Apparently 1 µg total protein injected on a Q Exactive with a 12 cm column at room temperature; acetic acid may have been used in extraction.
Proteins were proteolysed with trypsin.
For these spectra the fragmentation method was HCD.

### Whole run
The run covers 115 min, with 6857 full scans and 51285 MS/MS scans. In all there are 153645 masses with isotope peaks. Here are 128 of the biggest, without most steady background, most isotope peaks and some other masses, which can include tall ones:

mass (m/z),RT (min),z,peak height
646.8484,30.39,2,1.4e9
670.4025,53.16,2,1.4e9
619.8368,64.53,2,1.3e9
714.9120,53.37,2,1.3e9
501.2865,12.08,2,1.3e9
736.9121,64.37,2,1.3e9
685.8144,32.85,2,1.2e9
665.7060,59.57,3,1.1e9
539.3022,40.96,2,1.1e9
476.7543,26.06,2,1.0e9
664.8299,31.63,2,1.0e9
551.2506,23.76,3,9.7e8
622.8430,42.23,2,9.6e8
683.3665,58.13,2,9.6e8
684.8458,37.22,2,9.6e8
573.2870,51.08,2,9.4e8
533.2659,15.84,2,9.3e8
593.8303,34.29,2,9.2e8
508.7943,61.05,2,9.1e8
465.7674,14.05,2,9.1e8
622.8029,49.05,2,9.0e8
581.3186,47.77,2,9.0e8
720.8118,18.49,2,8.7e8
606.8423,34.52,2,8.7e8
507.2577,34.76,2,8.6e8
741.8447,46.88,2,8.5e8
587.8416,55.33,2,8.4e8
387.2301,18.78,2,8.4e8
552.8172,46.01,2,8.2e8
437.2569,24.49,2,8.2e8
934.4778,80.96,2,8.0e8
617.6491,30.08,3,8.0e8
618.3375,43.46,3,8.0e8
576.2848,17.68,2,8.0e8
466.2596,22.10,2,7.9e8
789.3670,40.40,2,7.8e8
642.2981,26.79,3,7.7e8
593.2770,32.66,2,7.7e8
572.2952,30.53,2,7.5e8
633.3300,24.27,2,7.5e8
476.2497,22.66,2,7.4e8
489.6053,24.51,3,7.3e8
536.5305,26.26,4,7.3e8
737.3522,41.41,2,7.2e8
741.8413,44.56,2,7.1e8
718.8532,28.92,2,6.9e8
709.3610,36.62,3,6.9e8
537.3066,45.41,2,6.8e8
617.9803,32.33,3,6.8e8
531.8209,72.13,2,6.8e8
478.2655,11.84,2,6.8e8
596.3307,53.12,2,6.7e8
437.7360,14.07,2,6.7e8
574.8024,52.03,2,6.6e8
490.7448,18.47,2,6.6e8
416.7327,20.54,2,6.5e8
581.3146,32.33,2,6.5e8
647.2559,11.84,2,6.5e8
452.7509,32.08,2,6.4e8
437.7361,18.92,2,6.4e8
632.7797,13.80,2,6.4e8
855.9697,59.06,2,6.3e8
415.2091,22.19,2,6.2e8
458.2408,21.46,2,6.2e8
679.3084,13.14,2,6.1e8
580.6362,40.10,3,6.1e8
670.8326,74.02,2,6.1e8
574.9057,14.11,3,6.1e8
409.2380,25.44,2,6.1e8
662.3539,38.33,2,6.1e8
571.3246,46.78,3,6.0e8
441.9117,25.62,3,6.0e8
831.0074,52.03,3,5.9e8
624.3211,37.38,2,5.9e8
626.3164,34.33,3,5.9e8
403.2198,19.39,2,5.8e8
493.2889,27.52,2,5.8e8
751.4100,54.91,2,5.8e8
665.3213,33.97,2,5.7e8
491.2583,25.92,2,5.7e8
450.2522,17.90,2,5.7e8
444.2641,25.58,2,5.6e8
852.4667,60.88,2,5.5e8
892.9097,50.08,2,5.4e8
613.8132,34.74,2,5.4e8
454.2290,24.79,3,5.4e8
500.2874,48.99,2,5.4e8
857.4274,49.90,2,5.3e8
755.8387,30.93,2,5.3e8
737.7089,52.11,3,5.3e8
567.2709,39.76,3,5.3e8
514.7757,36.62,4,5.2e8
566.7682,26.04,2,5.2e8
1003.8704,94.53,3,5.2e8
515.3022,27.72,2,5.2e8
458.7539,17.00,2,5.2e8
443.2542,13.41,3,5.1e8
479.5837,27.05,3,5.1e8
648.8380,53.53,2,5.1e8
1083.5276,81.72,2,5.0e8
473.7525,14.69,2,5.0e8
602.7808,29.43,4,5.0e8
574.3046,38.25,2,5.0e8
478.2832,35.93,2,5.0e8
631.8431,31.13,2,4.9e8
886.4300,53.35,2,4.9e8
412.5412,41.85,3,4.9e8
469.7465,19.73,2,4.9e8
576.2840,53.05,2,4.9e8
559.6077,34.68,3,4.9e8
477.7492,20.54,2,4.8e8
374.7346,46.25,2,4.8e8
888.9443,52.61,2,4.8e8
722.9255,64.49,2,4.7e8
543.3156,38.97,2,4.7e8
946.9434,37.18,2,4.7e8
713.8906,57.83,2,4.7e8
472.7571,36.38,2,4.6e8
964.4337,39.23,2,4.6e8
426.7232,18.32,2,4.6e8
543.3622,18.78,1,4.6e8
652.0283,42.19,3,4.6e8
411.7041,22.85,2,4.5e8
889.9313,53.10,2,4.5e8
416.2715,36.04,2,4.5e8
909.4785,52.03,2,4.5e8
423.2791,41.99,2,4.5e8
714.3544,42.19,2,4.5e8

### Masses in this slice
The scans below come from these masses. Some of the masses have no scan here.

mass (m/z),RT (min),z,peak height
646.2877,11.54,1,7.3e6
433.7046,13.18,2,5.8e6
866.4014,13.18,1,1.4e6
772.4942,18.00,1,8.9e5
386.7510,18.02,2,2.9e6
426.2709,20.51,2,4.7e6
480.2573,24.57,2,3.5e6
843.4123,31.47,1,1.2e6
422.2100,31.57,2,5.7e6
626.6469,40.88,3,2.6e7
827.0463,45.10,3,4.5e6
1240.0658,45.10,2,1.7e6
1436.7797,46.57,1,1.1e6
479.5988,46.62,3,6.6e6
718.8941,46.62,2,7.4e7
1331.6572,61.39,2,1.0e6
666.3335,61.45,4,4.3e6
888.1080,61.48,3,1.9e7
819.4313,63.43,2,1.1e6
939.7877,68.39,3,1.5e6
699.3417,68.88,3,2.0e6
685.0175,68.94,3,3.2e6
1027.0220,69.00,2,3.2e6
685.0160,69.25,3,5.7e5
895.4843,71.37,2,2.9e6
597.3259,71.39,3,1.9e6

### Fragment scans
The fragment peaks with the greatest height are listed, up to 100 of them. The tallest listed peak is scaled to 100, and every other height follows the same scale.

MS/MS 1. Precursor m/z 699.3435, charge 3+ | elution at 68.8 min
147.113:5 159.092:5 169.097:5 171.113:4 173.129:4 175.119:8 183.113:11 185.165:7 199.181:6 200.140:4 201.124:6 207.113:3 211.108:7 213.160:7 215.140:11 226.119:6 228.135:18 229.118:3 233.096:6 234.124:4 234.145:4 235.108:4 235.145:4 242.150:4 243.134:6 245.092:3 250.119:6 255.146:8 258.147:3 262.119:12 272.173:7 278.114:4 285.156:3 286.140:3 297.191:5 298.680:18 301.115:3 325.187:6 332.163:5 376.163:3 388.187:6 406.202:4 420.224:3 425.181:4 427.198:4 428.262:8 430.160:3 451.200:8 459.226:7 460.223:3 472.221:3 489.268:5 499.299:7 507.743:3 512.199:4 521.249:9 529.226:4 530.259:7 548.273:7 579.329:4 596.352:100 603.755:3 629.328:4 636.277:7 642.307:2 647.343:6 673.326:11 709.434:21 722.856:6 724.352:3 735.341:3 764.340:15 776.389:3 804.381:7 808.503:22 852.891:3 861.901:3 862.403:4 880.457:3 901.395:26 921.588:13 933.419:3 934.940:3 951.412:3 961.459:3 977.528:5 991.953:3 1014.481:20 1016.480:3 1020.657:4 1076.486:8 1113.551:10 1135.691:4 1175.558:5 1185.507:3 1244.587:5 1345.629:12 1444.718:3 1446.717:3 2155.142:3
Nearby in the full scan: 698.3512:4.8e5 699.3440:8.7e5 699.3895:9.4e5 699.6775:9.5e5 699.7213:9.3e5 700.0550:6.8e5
Likeliest peptide: LNFNYVTMVLHQDMNTR [0.99]
Interpreted peaks:
| m/z | ion |
|---|---|
| 901.395 | y7 |
| 1014.481 | y8 |
| 228.135 | b2 |
| 764.340 | y6 |
| 1345.629 | y11 |
| 673.326 | y11++ |
| 1113.551 | y9 |
| 521.249 | y4 |
| 451.200 | y7++ |
| 175.119 | y1 |
| 804.381 | y13++ |
| 636.277 | y5 |
| 548.273 | y9-H2O++ |
| 211.108 | b2-NH3 |
| 722.856 | y12++ |
| 332.163 | internal-VTM |
| 1244.587 | y10 |
| 200.140 | a2 |
| 425.181 | internal-FNY |
| 852.891 | y14-NH3++ |
| 1444.718 | y12 |
| 507.743 | y8++ |
| 961.459 | b16++ |
| 376.163 | internal-NFN |
| 934.940 | y15++ |
| 991.953 | y16++ |
| 472.221 | b4-NH3 |
Further peaks fit a co-eluting peptide: ELYAAVENADVIVIPAGVPR [z=3] - b2 243.134, y2 272.173, y4 428.262, y5 499.299, y6 596.352, b6 647.343, y7 709.434, y8 808.503, y9 921.588, y10 1020.657, b10 1076.486, y11 1135.691, b11 1175.558

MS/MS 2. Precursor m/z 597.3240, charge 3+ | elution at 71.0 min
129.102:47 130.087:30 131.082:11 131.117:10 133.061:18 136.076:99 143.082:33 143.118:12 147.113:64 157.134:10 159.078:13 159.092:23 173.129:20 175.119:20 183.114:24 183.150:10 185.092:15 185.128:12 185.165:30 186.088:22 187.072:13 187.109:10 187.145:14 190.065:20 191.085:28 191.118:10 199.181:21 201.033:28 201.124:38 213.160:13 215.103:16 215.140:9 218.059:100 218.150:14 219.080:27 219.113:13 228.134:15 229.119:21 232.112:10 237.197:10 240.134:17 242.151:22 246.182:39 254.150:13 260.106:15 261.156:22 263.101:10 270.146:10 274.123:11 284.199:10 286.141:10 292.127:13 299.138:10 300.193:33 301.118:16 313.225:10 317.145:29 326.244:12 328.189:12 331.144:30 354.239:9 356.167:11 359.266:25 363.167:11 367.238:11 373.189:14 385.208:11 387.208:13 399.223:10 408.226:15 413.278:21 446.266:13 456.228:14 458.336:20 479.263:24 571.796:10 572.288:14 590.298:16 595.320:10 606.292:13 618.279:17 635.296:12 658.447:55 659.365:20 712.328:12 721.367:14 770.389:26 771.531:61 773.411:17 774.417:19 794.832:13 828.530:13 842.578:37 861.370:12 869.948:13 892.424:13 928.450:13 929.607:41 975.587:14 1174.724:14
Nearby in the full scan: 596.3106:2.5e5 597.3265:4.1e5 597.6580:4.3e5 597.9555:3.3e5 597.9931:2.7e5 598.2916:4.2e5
Likeliest peptide: GC[Carbamidomethyl]IVDANMSALSLVIVK [0.99]
Interpreted peaks:
| m/z | ion |
|---|---|
| 218.059 | b2 |
| 147.113 | y1 |
| 771.531 | y7 |
| 658.447 | y6 |
| 129.102 | y1-H2O |
| 929.607 | y9 |
| 246.182 | y2 |
| 842.578 | y8 |
| 300.193 | internal-SLV |
| 331.144 | b3 |
| 130.087 | y1-NH3 |
| 359.266 | y3 |
| 413.278 | y8-NH3++ |
| 458.336 | y4 |
| 190.065 | a2 |
| 301.118 | internal-DAN |
| 373.189 | internal-C[Carbamidomethyl]IV |
| 326.244 | internal-LVI |
| 328.189 | internal-IVD |
| 861.370 | b8 |
| 286.141 | internal-VDA |
| 399.223 | internal-IVDA |

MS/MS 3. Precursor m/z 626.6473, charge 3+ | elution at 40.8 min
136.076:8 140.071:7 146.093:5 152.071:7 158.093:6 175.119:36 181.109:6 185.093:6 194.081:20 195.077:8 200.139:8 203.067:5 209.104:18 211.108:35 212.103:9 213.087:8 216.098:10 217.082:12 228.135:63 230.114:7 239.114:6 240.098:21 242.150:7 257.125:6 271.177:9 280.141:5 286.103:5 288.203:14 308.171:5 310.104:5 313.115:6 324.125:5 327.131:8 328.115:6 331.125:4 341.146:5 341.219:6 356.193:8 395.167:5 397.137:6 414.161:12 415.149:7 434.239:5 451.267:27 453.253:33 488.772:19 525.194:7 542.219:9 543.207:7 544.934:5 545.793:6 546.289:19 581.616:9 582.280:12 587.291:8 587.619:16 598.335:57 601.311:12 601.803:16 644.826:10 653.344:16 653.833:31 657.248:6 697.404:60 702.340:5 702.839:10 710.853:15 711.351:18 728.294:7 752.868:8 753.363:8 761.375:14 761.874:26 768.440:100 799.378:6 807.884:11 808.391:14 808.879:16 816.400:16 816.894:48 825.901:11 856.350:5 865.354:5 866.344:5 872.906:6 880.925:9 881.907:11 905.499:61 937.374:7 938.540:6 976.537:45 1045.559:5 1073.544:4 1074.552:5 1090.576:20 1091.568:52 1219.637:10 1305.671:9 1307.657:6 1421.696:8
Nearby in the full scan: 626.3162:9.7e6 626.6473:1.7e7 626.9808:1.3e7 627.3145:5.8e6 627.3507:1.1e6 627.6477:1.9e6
Likeliest peptide: VQQTDSQN[Deamidated]AHAVFYLR [0.50]; else VQQTDSQNAHAVFYLR picked at isotope +1 [0.25]; else VQQTDSQ[Deamidated]NAHAVFYLR [0.10]; else VQQ[Deamidated]TDSQNAHAVFYLR [0.05]
Interpreted peaks (best match):
| m/z | ion |
|---|---|
| 768.440 | y6 |
| 228.135 | b2 |
| 905.499 | y7 |
| 697.404 | y5 |
| 598.335 | y4 |
| 1091.568 | y9 |
| 816.894 | y14-H2O++ |
| 976.537 | y8 |
| 175.119 | y1 |
| 211.108 | b2-NH3 |
| 453.253 | y7++ |
| 653.833 | y11++ |
| 451.267 | y3 |
| 761.874 | y13++ |
| 488.772 | y8++ |
| 546.289 | y9++ |
| 711.351 | y12++ |
| 209.104 | internal-AH |
| 601.803 | y10-NH3++ |
| 288.203 | y2 |
| 217.082 | internal-TD |
| 825.901 | y14++ |
| 216.098 | internal-SQ |
| 1219.637 | y10 |
| 702.839 | y12-NH3++ |
| 644.826 | y11-H2O++ |
| 212.103 | internal-QT-H2O |
| 271.177 | y2-NH3 |
| 880.925 | y15-H2O++ |
| 136.076 | imm(Y) |
| 1421.696 | y12 |
| 753.363 | y13-NH3++ |
| 752.868 | y13-H2O++ |
| 356.193 | b3 |
| 200.139 | a2 |
| 230.114 | internal-QT |
| 313.115 | internal-DSQ-H2O |
| 257.125 | internal-QQ |
| 158.093 | y1-NH3 |
| 181.109 | internal-AH-CO |
| 203.067 | internal-DS |
| 280.141 | internal-AHA |
| 702.340 | y12-H2O++ |
| 308.171 | internal-HAV |
| 434.239 | y3-NH3 |
| 395.167 | internal-N[Deamidated]AHA |
| 331.125 | internal-DSQ |

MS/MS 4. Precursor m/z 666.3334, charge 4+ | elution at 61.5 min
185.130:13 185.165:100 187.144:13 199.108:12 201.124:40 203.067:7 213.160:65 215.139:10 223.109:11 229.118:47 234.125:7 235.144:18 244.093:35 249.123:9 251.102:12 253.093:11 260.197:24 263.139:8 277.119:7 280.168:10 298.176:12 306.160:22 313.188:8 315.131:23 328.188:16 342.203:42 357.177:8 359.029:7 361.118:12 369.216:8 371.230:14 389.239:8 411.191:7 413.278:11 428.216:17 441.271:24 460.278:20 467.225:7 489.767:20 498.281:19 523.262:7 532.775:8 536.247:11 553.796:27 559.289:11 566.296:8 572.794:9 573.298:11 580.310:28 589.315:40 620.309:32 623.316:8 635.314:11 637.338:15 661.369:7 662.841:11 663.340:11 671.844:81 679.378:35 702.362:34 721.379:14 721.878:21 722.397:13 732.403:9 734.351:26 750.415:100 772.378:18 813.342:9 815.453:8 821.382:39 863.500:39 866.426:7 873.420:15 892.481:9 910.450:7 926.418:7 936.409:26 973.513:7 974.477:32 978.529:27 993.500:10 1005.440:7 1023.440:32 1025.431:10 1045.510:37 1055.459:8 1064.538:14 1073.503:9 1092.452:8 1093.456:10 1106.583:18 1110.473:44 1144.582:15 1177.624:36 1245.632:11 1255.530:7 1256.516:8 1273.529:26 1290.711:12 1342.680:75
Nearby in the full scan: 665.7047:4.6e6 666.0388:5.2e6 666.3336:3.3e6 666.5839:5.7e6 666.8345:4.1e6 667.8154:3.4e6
Likeliest peptide: LTLHDVAIDQALVYSSDSNC[Carbamidomethyl]AELK [0.99]
Interpreted peaks:
| m/z | ion |
|---|---|
| 750.415 | b7 |
| 1110.473 | y10 |
| 589.315 | b11++ |
| 863.500 | b8 |
| 821.382 | y7 |
| 1177.624 | b11 |
| 679.378 | b6 |
| 620.309 | y5 |
| 1023.440 | y9 |
| 580.310 | b5 |
| 978.529 | b9 |
| 553.796 | b10++ |
| 936.409 | y8 |
| 1273.529 | y11 |
| 734.351 | y6 |
| 260.197 | y2 |
| 315.131 | internal-DQA |
| 489.767 | b9++ |
| 460.278 | y4 |
| 1106.583 | b10 |
| 428.216 | internal-AIDQ |
| 637.338 | b12-NH3++ |
| 371.230 | y3-H2O |
| 187.144 | a2 |
| 1290.711 | b12 |
| 361.118 | internal-C[Carbamidomethyl]AE |
| 1093.456 | y10-NH3 |
| 215.139 | b2 |
| 732.403 | b7-H2O |
| 1256.516 | y11-NH3 |
| 389.239 | y3 |
| 357.177 | internal-IDQ |
| 313.188 | internal-QAL |
| 411.191 | y7++ |
| 1255.530 | y11-H2O |
| 467.225 | internal-TLHD |
| 661.369 | b6-H2O |
| 1005.440 | y9-H2O |
Further peaks fit a co-eluting peptide: LVLDIVPTVATTHVTEMR [z=3] - b2 213.160, y2 306.160, b4 441.271, y4 536.247, y6 772.378, y7 873.420, y8 974.477, y9 1045.510, y10 1144.582, y11 1245.632, y12 1342.680

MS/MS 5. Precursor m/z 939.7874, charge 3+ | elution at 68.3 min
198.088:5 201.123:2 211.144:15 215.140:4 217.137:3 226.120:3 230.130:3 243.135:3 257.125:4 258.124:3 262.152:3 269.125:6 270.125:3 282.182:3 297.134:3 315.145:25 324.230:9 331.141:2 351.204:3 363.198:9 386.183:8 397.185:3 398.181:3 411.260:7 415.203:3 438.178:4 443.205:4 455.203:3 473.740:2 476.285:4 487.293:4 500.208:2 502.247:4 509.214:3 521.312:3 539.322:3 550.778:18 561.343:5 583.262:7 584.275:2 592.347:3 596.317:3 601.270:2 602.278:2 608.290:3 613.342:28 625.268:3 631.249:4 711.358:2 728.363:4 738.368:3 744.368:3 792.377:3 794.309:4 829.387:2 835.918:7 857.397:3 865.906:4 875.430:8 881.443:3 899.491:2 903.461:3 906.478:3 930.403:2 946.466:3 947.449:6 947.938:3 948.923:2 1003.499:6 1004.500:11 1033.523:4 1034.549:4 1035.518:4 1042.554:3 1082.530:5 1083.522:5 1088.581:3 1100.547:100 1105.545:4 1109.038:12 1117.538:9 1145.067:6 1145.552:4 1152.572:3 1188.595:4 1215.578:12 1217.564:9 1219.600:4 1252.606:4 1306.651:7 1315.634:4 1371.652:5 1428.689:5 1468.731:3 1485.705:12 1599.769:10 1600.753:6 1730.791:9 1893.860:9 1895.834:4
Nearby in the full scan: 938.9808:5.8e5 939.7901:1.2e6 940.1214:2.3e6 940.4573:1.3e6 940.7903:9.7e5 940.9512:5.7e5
Likeliest peptide: GAWAGSAPLIYMNGGGVDPGAFDHITSR [0.99]
Interpreted peaks:
| m/z | ion |
|---|---|
| 1100.547 | y10 |
| 613.342 | y5 |
| 315.145 | b3 |
| 550.778 | y10++ |
| 211.144 | internal-PL |
| 1109.038 | y21++ |
| 1215.578 | y11 |
| 1485.705 | y15 |
| 1599.769 | y16 |
| 1730.791 | y17 |
| 324.230 | internal-PLI |
| 1893.860 | y18 |
| 363.198 | y3 |
| 875.430 | y7 |
| 386.183 | b4 |
| 583.262 | b7-H2O |
| 1003.499 | y9 |
| 947.449 | y18++ |
| 1428.689 | y14 |
| 1371.652 | y13 |
| 1083.522 | y10-NH3 |
| 1082.530 | y10-H2O |
| 728.363 | y6 |
| 476.285 | y4 |
| 502.247 | y9++ |
| 215.140 | internal-IT |
| 865.906 | y17++ |
| 1315.634 | b13-NH3 |
| 487.293 | internal-PLIY |
| 443.205 | b5 |
| 258.124 | internal-AW |
| 946.466 | y8 |
| 906.478 | b10-H2O |
| 608.290 | y11++ |
| 282.182 | internal-APL |
| 262.152 | y2 |
| 230.130 | y4-NH3++ |
| 297.134 | b3-H2O |
| 596.317 | y5-NH3 |
| 226.120 | internal-PGA |
| 857.397 | y17-NH3++ |
| 601.270 | b7 |
| 473.740 | y8++ |

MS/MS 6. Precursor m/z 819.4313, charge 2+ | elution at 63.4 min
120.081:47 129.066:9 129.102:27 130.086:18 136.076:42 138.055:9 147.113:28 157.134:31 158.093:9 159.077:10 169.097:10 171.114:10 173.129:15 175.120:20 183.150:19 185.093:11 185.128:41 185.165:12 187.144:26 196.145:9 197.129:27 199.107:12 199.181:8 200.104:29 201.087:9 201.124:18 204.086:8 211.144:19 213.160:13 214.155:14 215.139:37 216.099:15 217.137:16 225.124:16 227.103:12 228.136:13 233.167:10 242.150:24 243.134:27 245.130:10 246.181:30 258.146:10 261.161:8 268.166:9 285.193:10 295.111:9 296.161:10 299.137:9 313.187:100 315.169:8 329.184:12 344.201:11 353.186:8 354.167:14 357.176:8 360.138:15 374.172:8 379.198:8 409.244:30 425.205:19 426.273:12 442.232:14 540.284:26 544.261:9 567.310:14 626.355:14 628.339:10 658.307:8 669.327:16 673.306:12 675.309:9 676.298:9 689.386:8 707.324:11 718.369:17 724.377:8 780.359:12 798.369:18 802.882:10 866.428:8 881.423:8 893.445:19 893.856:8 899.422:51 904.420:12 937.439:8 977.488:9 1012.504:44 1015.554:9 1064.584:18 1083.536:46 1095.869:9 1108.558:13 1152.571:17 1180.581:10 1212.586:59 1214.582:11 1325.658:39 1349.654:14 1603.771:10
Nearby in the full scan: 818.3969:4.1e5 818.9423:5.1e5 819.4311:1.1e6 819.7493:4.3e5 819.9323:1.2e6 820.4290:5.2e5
Likeliest peptide: LAQLEALTEEMYVK [0.99]
Interpreted peaks:
| m/z | ion |
|---|---|
| 313.187 | b3 |
| 1212.586 | y10 |
| 899.422 | y7 |
| 1083.536 | y9 |
| 1012.504 | y8 |
| 136.076 | imm(Y) |
| 185.128 | b2 |
| 1325.658 | y11 |
| 215.139 | internal-LT |
| 157.134 | a2 |
| 246.181 | y2 |
| 409.244 | y3 |
| 200.104 | internal-AQ |
| 147.113 | y1 |
| 197.129 | internal-LT-H2O |
| 243.134 | internal-LE |
| 129.102 | y1-H2O |
| 540.284 | y4 |
| 187.144 | internal-LT-CO |
| 242.150 | internal-QL |
| 130.086 | y1-NH3 |
| 798.369 | y6 |
| 225.124 | internal-LE-H2O |
| 669.327 | y5 |
| 360.138 | internal-TEE |
| 626.355 | b6 |
| 442.232 | internal-AQLE |
| 214.155 | internal-QL-CO |
| 426.273 | b4 |
| 780.359 | y6-H2O |
| 285.193 | a3 |
| 296.161 | b3-NH3 |
| 201.087 | internal-EA |
| 295.111 | internal-MY |

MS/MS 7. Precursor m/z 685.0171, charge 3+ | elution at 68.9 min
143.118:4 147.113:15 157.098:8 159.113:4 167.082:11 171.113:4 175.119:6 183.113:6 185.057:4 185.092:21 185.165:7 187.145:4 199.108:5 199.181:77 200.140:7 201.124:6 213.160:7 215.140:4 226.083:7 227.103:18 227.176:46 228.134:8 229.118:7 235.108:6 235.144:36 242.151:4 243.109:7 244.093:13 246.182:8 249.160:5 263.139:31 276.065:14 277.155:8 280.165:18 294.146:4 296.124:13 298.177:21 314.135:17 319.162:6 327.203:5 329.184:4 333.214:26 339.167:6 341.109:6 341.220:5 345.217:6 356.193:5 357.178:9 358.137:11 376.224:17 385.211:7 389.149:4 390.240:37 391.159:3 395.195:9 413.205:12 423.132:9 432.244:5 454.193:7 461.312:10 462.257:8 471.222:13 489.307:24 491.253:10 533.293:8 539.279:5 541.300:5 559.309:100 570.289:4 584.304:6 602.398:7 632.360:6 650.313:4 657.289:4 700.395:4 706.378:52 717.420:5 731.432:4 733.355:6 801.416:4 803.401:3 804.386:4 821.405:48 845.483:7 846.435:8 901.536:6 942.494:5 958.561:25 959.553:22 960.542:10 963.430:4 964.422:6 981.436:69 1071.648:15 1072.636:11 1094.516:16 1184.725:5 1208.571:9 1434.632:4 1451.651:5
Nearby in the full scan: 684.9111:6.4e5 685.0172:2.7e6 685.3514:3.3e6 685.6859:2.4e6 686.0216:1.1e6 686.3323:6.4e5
Likeliest peptide: LIYVLDQNLC[Carbamidomethyl]DFPESVK [0.99]
Interpreted peaks:
| m/z | ion |
|---|---|
| 559.309 | y5 |
| 199.181 | a2 |
| 981.436 | y8 |
| 706.378 | y6 |
| 821.405 | y7 |
| 227.176 | b2 |
| 390.240 | b3 |
| 235.144 | internal-YV-CO |
| 263.139 | internal-YV |
| 333.214 | y3 |
| 489.307 | b4 |
| 227.103 | internal-PE |
| 376.224 | internal-IYV |
| 314.135 | internal-PES |
| 1094.516 | y9 |
| 147.113 | y1 |
| 276.065 | internal-C[Carbamidomethyl]D |
| 471.222 | internal-LDQN |
| 296.124 | internal-PES-H2O |
| 244.093 | internal-DQ |
| 413.205 | internal-PESV |
| 358.137 | internal-DQN |
| 491.253 | internal-YVLD |
| 461.312 | a4 |
| 357.178 | internal-LDQ |
| 423.132 | internal-C[Carbamidomethyl]DF |
| 1208.571 | y10 |
| 228.134 | internal-NL |
| 462.257 | y4 |
| 246.182 | y2 |
| 277.155 | internal-IY |
| 845.483 | b7 |
| 229.118 | internal-LD |
| 602.398 | b5 |
| 243.109 | internal-QN |
| 185.165 | internal-VL-CO |
| 200.140 | internal-NL-CO |
| 213.160 | internal-VL |
| 201.124 | internal-LD-CO |
| 1451.651 | y12 |
| 717.420 | b6 |
| 541.300 | y5-H2O |
| 199.108 | internal-PE-CO |
| 942.494 | b8-NH3 |
| 249.160 | internal-IY-CO |
| 356.193 | internal-QNL |
| 963.430 | y8-H2O |
| 389.149 | internal-LC[Carbamidomethyl]D |
| 1434.632 | y12-NH3 |
| 804.386 | y7-NH3 |
| 803.401 | y7-H2O |

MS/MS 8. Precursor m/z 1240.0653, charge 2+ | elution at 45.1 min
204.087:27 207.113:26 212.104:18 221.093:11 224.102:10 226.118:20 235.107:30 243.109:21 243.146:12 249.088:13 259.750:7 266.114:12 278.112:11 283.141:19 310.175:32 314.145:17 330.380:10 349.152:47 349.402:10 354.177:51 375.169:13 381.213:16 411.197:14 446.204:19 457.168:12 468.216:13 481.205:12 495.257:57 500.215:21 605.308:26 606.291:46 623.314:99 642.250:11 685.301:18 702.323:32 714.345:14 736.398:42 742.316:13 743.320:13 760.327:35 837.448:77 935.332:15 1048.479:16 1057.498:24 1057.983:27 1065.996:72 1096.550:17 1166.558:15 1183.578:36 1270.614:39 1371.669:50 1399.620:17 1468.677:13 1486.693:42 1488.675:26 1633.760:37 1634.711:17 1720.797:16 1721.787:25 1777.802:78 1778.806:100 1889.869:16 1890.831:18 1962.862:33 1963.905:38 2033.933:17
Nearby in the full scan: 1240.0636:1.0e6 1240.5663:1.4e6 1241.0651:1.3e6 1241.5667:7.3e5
Likeliest peptide: AYNPAGQGSFDTSSC[Carbamidomethyl]VTIQNAYK [0.99]
Interpreted peaks:
| m/z | ion |
|---|---|
| 1778.806 | y16 M+1 |
| 623.314 | y5 |
| 1777.802 | y16 |
| 837.448 | y7 |
| 1065.996 | y20++ |
| 495.257 | y4 |
| 354.177 | internal-PAGQ |
| 1371.669 | y12 |
| 349.152 | b3 |
| 606.291 | y5-NH3 |
| 1486.693 | y13 |
| 736.398 | y6 |
| 1270.614 | y11 |
| 1633.760 | y14 |
| 1183.578 | y10 |
| 1962.862 | y18 |
| 702.323 | b7 |
| 310.175 | y2 |
| 235.107 | b2 |
| 207.113 | a2 |
| 1721.787 | y15 M+1 |
| 1057.498 | y20-NH3++ |
| 500.215 | b5-NH3 |
| 243.109 | internal-QN |
| 226.118 | internal-PAG |
| 283.141 | internal-NPA |
| 446.204 | b4 |
| 212.104 | internal-NP |
| 685.301 | b7-NH3 |
| 314.145 | internal-QNA |
| 1096.550 | y9 |
| 2033.933 | y19 |
| 1720.797 | y15 |
| 381.213 | y3 |
| 1166.558 | y10-NH3 |
| 411.197 | internal-PAGQG |
| 375.169 | internal-YNP |
| 1468.677 | y13-H2O |
| 742.316 | b8-NH3 |
| 278.112 | internal-YN |

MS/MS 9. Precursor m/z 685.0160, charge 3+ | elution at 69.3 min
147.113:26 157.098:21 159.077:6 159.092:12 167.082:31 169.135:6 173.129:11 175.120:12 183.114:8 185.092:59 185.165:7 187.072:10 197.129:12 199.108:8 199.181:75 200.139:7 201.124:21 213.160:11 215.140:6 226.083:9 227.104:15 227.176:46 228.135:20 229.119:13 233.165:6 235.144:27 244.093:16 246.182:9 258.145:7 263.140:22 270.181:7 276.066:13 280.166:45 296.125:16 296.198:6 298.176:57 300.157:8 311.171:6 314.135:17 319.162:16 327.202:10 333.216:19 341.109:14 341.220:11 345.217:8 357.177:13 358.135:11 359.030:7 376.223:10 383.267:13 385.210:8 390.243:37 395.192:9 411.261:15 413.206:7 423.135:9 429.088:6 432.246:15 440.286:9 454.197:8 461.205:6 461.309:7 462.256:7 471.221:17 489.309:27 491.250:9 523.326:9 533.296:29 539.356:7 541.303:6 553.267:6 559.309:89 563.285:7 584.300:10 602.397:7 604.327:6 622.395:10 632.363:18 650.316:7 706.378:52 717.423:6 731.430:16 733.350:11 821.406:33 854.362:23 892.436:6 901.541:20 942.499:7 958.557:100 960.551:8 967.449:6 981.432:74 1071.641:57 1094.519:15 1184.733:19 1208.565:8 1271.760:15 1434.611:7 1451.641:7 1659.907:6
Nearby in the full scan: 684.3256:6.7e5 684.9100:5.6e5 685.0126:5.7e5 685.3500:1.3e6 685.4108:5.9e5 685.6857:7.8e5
Same precursor as scan 7 and at about the same time. Recurring here: scan 7's y4, y5, y6, y7, y8, y9, y10 and y12.
Likeliest peptide: LIYVLDQNLC[Carbamidomethyl]DFPESVK [0.99]
Interpreted peaks:
| m/z | ion |
|---|---|
| 559.309 | y5 |
| 199.181 | a2 |
| 981.432 | y8 |
| 706.378 | y6 |
| 227.176 | b2 |
| 390.243 | b3 |
| 821.406 | y7 |
| 489.309 | b4 |
| 147.113 | y1 |
| 333.216 | y3 |
| 314.135 | internal-PES |
| 471.221 | internal-LDQN |
| 296.125 | internal-PES-H2O |
| 1094.519 | y9 |
| 357.177 | internal-LDQ |
| 358.135 | internal-DQN |
| 376.223 | internal-IYV |
| 246.182 | y2 |
| 423.135 | internal-C[Carbamidomethyl]DF |
| 491.250 | internal-YVLD |
| 1208.565 | y10 |
| 413.206 | internal-PESV |
| 942.499 | b8-NH3 |
| 462.256 | y4 |
| 1451.641 | y12 |
| 1434.611 | y12-NH3 |
| 602.397 | b5 |
| 461.205 | internal-FPES |
| 717.423 | b6 |
| 541.303 | y5-H2O |

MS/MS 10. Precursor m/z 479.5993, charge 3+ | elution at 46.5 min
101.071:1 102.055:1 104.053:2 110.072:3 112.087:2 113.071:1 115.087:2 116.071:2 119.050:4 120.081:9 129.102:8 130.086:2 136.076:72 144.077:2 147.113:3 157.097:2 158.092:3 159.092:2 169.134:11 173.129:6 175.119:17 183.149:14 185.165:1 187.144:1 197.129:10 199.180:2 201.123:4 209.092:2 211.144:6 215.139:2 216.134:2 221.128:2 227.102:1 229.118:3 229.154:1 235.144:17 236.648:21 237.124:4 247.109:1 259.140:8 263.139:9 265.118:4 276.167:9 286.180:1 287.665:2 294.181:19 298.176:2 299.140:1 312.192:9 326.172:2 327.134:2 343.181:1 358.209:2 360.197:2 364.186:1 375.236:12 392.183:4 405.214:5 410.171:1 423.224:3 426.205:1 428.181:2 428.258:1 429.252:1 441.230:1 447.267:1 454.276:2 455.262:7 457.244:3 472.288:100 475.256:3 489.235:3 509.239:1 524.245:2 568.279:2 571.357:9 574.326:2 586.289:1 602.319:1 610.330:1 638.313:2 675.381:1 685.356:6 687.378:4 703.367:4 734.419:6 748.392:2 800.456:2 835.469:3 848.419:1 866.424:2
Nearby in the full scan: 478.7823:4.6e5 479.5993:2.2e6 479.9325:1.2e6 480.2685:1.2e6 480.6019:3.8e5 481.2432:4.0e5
Likeliest peptide: YVEPITYVPVTR [0.99]
Interpreted peaks:
| m/z | ion |
|---|---|
| 472.288 | y4 |
| 136.076 | imm(Y) |
| 236.648 | y4++ |
| 294.181 | internal-PIT-H2O |
| 235.144 | a2 |
| 175.119 | y1 |
| 183.149 | internal-PI-CO |
| 375.236 | y3 |
| 169.134 | internal-VP-CO |
| 197.129 | internal-VP |
| 312.192 | internal-PIT |
| 263.139 | b2 |
| 571.357 | y5 |
| 276.167 | y2 |
| 259.140 | y2-NH3 |
| 455.262 | y4-NH3 |
| 211.144 | internal-PI |
| 734.419 | y6 |
| 173.129 | internal-VT-CO |
| 685.356 | b6-H2O |
| 392.183 | b3 |
| 265.118 | internal-TY |
| 237.124 | internal-TY-CO |
| 201.123 | internal-VT |
| 703.367 | b6 |
| 835.469 | y7 |
| 158.092 | y1-NH3 |
| 475.256 | internal-PITY |
| 489.235 | b4 |
| 229.118 | internal-VE |
| 215.139 | internal-IT |
| 298.176 | internal-PVT |
| 866.424 | b7 |
| 454.276 | y4-H2O |
| 326.172 | internal-VEP |
| 574.326 | a5 |
| 209.092 | internal-EP-H2O |
| 112.087 | imm(R-NH3) |
| 358.209 | y3-NH3 |
| 602.319 | b5 |
| 102.055 | imm(E) |
| 227.102 | internal-EP |
| 187.144 | internal-IT-CO |
| 286.180 | y5++ |
| 848.419 | b7-H2O |
| 247.109 | internal-TY-H2O |
| 364.186 | a3 |

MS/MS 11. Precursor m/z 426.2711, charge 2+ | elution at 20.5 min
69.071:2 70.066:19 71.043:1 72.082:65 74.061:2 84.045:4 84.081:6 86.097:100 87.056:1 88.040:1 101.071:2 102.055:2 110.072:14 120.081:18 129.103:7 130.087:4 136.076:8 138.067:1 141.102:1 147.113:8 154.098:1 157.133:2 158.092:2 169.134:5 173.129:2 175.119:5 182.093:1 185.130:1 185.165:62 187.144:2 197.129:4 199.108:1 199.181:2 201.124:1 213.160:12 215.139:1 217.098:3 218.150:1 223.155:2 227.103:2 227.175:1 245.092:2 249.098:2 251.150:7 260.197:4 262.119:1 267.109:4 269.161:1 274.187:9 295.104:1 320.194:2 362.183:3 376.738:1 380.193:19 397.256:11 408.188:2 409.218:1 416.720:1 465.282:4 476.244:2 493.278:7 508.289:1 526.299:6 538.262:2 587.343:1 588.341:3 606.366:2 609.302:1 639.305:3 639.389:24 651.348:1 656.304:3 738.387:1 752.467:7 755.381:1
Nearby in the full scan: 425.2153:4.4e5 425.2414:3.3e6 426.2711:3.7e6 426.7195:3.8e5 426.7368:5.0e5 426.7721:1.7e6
Likeliest peptide: VILEHLK [0.99]
Interpreted peaks:
| m/z | ion |
|---|---|
| 86.097 | imm(L/I) |
| 72.082 | imm(V) |
| 185.165 | a2 |
| 639.389 | y5 |
| 380.193 | internal-LEH |
| 110.072 | imm(H) |
| 213.160 | b2 |
| 397.256 | y3 |
| 147.113 | y1 |
| 251.150 | internal-HL |
| 493.278 | internal-ILEH |
| 752.467 | y6 |
| 129.103 | y1-H2O |
| 84.081 | imm(K-NH3) |
| 526.299 | y4 |
| 130.087 | y1-NH3 |
| 260.197 | y2 |
| 84.045 | imm(E-H2O) |
| 267.109 | internal-EH |
| 362.183 | internal-LEH-H2O |
| 249.098 | internal-EH-H2O |
| 223.155 | internal-HL-CO |
| 102.055 | imm(E) |
| 199.181 | internal-IL-CO |
| 320.194 | y5++ |
| 508.289 | y4-H2O |
| 376.738 | y6++ |
| 227.175 | internal-IL |

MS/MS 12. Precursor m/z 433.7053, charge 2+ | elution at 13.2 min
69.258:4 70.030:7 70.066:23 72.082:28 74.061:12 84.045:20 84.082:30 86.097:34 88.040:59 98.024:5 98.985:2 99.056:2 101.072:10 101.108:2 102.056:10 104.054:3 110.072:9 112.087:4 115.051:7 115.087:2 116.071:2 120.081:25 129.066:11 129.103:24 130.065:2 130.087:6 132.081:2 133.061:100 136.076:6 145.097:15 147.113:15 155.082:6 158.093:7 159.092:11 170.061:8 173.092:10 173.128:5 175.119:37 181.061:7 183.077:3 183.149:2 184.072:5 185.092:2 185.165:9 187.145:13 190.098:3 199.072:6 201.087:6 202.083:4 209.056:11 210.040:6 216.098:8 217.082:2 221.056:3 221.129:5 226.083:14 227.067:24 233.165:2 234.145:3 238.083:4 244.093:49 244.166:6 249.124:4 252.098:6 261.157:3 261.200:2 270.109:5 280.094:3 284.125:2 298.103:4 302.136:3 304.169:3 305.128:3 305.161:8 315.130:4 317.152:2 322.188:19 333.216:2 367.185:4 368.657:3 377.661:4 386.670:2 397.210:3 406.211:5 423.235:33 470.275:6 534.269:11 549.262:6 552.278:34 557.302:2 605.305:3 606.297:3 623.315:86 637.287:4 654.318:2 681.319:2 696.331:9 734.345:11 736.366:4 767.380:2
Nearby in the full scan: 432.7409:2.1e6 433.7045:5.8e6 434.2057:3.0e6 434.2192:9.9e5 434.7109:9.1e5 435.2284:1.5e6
Likeliest peptide: DQAETFR [0.99]
Interpreted peaks:
| m/z | ion |
|---|---|
| 623.315 | y5 |
| 88.040 | a1 |
| 244.093 | b2 |
| 175.119 | y1 |
| 552.278 | y4 |
| 423.235 | y3 |
| 120.081 | imm(F) |
| 227.067 | b2-NH3 |
| 84.045 | imm(E-H2O) |
| 322.188 | y2 |
| 226.083 | b2-H2O |
| 74.061 | imm(T) |
| 734.345 | y6-NH3 |
| 534.269 | y4-H2O |
| 101.072 | imm(Q) |
| 173.092 | internal-AE-CO |
| 102.056 | imm(E) |
| 305.161 | y2-NH3 |
| 216.098 | a2 |
| 158.093 | y1-NH3 |
| 201.087 | internal-AE |
| 221.129 | internal-TF-CO |
| 406.211 | y3-NH3 |
| 298.103 | b3-NH3 |
| 367.185 | y6-H2O++ |
| 249.124 | internal-TF |
| 112.087 | imm(R-NH3) |
| 315.130 | b3 |
| 302.136 | internal-AET |
| 183.077 | internal-AE-H2O |
| 605.305 | y5-H2O |
| 284.125 | internal-AET-H2O |

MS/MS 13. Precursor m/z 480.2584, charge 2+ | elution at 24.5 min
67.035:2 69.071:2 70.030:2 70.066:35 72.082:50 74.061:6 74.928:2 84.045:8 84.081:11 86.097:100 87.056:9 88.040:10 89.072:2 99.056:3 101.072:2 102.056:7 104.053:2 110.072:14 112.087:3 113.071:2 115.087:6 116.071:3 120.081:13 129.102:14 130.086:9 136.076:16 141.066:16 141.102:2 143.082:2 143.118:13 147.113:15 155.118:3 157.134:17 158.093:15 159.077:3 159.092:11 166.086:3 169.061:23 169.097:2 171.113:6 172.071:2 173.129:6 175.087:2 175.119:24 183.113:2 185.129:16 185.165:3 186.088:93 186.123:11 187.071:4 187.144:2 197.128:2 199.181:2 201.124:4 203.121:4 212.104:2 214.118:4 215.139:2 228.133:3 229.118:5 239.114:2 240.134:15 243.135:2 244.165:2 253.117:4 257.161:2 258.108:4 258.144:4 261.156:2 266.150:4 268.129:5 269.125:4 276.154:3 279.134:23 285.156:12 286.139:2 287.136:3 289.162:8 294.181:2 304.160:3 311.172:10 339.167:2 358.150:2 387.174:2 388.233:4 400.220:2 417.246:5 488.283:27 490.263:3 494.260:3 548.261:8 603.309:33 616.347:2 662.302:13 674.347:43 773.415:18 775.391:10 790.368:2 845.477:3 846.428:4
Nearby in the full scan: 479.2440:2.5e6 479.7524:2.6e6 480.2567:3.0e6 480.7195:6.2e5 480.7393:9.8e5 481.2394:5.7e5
Likeliest peptide: LALNC[Carbamidomethyl]VGGR [0.95]
Interpreted peaks:
| m/z | ion |
|---|---|
| 86.097 | imm(L/I) |
| 72.082 | imm(V) |
| 175.119 | y1 |
| 157.134 | a2 |
| 185.129 | b2 |
| 158.093 | y1-NH3 |
| 662.302 | y6 |
| 775.391 | y7 |
| 87.056 | imm(N) |
| 548.261 | y5 |
| 289.162 | y3 |
| 388.233 | y4 |
| 214.118 | internal-VGG |
| 846.428 | y8 |
| 112.087 | imm(R-NH3) |
Further peaks fit a co-eluting peptide: ANVADALER [z=2] - b2 186.088, b3 285.156, y2 304.160, y3 417.246, y4 488.283, y5 603.309, y6 674.347, y7 773.415

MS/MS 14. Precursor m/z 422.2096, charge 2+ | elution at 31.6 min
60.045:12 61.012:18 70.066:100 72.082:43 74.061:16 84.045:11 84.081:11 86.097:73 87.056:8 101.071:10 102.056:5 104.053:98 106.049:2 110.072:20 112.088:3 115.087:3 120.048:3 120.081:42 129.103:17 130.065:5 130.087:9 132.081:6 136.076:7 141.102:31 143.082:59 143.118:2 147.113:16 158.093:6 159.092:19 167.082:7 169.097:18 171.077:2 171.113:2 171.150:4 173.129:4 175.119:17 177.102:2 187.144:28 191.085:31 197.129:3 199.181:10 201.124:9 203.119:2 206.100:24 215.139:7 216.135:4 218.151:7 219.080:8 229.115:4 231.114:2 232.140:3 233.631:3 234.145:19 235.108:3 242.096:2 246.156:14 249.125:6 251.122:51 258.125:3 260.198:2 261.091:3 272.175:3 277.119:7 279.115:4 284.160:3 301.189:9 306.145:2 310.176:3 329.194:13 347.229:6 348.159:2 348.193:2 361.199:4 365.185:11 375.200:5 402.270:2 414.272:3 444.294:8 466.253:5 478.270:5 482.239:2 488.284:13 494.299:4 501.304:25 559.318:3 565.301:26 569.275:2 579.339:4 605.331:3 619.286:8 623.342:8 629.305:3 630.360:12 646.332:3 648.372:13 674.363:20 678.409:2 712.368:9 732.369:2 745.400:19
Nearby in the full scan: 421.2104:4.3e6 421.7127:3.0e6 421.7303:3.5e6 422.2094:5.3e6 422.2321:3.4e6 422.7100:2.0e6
Likeliest peptide: MFSLM[Oxidation]AK [0.99]
Interpreted peaks:
| m/z | ion |
|---|---|
| 104.053 | imm(M) |
| 86.097 | imm(L/I) |
| 251.122 | a2 |
| 120.081 | imm(F) |
| 565.301 | y5 |
| 501.304 | y5-CH4SO |
| 129.103 | y1-H2O |
| 147.113 | y1 |
| 648.372 | y6-CH4SO |
| 60.045 | imm(S) |
| 84.081 | imm(K-NH3) |
| 365.185 | y3 |
| 712.368 | y6 |
| 301.189 | y3-CH4SO |
| 130.087 | y1-NH3 |
| 201.124 | y2-NH3 |
| 218.151 | y2 |
| 478.270 | y4 |
| 279.115 | b2 |
| 414.272 | y4-CH4SO |
| 348.159 | y3-NH3 |
| 348.193 | internal-FSL |

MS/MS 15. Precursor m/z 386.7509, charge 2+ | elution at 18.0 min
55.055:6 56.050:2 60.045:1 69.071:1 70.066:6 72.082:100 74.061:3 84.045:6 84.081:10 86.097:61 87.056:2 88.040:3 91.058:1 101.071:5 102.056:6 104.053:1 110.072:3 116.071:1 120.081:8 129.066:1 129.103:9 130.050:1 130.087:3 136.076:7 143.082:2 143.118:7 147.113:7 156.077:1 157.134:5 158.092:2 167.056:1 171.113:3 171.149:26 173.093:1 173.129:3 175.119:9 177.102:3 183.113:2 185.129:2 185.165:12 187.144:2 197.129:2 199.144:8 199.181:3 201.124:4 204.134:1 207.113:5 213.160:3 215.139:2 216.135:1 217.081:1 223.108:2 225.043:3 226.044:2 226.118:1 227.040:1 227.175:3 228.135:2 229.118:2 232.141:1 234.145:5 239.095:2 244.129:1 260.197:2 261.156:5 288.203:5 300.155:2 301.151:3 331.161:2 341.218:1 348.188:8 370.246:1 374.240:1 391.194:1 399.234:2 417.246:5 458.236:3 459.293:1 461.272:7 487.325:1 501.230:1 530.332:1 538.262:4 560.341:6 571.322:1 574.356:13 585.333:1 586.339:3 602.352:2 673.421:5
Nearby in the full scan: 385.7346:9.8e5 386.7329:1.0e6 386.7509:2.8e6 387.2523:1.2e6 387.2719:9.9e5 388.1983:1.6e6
Likeliest peptide: VVILNSK [0.99]
Interpreted peaks:
| m/z | ion |
|---|---|
| 72.082 | imm(V) |
| 86.097 | imm(L/I) |
| 171.149 | a2 |
| 574.356 | y5 |
| 185.165 | internal-VI-CO |
| 84.081 | imm(K-NH3) |
| 129.103 | y1-H2O |
| 348.188 | y3 |
| 199.144 | b2 |
| 147.113 | y1 |
| 461.272 | y4 |
| 234.145 | y2 |
| 673.421 | y6 |
| 213.160 | internal-VI |
| 130.087 | y1-NH3 |
| 199.181 | internal-IL-CO |
| 227.175 | internal-IL |
| 331.161 | y3-NH3 |
| 87.056 | imm(N) |
| 228.135 | internal-LN |
| 341.218 | internal-ILN |
| 60.045 | imm(S) |
| 216.135 | y2-H2O |

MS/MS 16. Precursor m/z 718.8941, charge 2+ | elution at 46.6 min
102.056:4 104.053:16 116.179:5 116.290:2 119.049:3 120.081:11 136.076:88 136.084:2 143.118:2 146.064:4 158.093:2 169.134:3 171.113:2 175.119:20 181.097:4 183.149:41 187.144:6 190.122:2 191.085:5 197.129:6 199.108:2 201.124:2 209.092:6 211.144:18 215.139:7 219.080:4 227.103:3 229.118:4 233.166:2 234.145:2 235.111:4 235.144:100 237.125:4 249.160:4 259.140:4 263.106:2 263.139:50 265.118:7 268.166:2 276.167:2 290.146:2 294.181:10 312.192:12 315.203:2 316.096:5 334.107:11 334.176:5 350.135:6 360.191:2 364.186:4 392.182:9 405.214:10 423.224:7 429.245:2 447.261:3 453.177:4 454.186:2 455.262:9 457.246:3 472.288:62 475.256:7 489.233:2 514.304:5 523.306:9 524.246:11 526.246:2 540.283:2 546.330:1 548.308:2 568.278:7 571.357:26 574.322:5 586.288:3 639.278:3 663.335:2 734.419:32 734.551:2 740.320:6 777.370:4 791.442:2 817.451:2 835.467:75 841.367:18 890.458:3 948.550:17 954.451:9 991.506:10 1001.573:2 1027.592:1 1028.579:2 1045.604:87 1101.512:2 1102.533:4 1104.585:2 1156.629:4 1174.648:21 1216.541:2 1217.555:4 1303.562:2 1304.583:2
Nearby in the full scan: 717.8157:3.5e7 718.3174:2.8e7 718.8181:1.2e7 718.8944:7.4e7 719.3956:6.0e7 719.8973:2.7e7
Same neutral mass as scan 10, at another charge and at about the same time. Recurring here: scan 10's b3, b4, y1, y2, y4, y5, y6 and y7.
Likeliest peptide: YVEPITYVPVTR [0.99]
Interpreted peaks:
| m/z | ion |
|---|---|
| 235.144 | a2 |
| 136.076 | imm(Y) |
| 1045.604 | y9 |
| 835.467 | y7 |
| 472.288 | y4 |
| 263.139 | b2 |
| 183.149 | internal-PI-CO |
| 734.419 | y6 |
| 571.357 | y5 |
| 1174.648 | y10 |
| 175.119 | y1 |
| 211.144 | internal-PI |
| 948.550 | y8 |
| 312.192 | internal-PIT |
| 294.181 | internal-PIT-H2O |
| 523.306 | y9++ |
| 392.182 | b3 |
| 455.262 | y4-NH3 |
| 265.118 | internal-TY |
| 475.256 | internal-PITY |
| 215.139 | internal-IT |
| 209.092 | internal-EP-H2O |
| 187.144 | internal-IT-CO |
| 197.129 | internal-VP |
| 574.322 | internal-PITYV |
| 514.304 | y9-H2O++ |
| 1156.629 | y10-H2O |
| 364.186 | a3 |
| 229.118 | internal-VE |
| 259.140 | y2-NH3 |
| 102.056 | imm(E) |
| 237.125 | internal-TY-CO |
| 227.103 | internal-EP |
| 169.134 | internal-VP-CO |
| 360.191 | internal-YVP |
| 158.093 | y1-NH3 |
| 201.124 | internal-VT |
| 199.108 | internal-EP-CO |
| 817.451 | y7-H2O |
| 1028.579 | y9-NH3 |
| 276.167 | y2 |
| 489.233 | b4 |
| 1027.592 | y9-H2O |

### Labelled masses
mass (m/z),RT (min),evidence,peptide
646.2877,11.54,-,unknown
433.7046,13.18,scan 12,DQAETFR
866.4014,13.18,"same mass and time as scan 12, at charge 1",DQAETFR
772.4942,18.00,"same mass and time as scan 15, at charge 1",VVILNSK
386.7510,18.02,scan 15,VVILNSK
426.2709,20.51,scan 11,VILEHLK
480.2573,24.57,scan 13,LALNC[Carbamidomethyl]VGGR
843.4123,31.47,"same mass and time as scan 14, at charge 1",MFSLM[Oxidation]AK
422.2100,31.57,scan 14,MFSLM[Oxidation]AK
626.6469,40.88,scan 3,VQQTDSQN[Deamidated]AHAVFYLR (modification uncertain)
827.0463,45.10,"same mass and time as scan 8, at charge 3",AYNPAGQGSFDTSSC[Carbamidomethyl]VTIQNAYK
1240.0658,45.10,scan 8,AYNPAGQGSFDTSSC[Carbamidomethyl]VTIQNAYK
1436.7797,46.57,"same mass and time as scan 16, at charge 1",YVEPITYVPVTR
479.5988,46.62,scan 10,YVEPITYVPVTR
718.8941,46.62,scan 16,YVEPITYVPVTR
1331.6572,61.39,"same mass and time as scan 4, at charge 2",LTLHDVAIDQALVYSSDSNC[Carbamidomethyl]AELK
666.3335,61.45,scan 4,LTLHDVAIDQALVYSSDSNC[Carbamidomethyl]AELK
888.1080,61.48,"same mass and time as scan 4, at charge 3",LTLHDVAIDQALVYSSDSNC[Carbamidomethyl]AELK
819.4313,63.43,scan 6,LAQLEALTEEMYVK
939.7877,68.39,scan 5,GAWAGSAPLIYMNGGGVDPGAFDHITSR
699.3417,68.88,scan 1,LNFNYVTMVLHQDMNTR
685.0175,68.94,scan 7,LIYVLDQNLC[Carbamidomethyl]DFPESVK
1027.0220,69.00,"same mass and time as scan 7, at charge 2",LIYVLDQNLC[Carbamidomethyl]DFPESVK
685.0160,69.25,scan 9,LIYVLDQNLC[Carbamidomethyl]DFPESVK
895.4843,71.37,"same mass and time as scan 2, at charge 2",GC[Carbamidomethyl]IVDANMSALSLVIVK
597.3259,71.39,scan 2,GC[Carbamidomethyl]IVDANMSALSLVIVK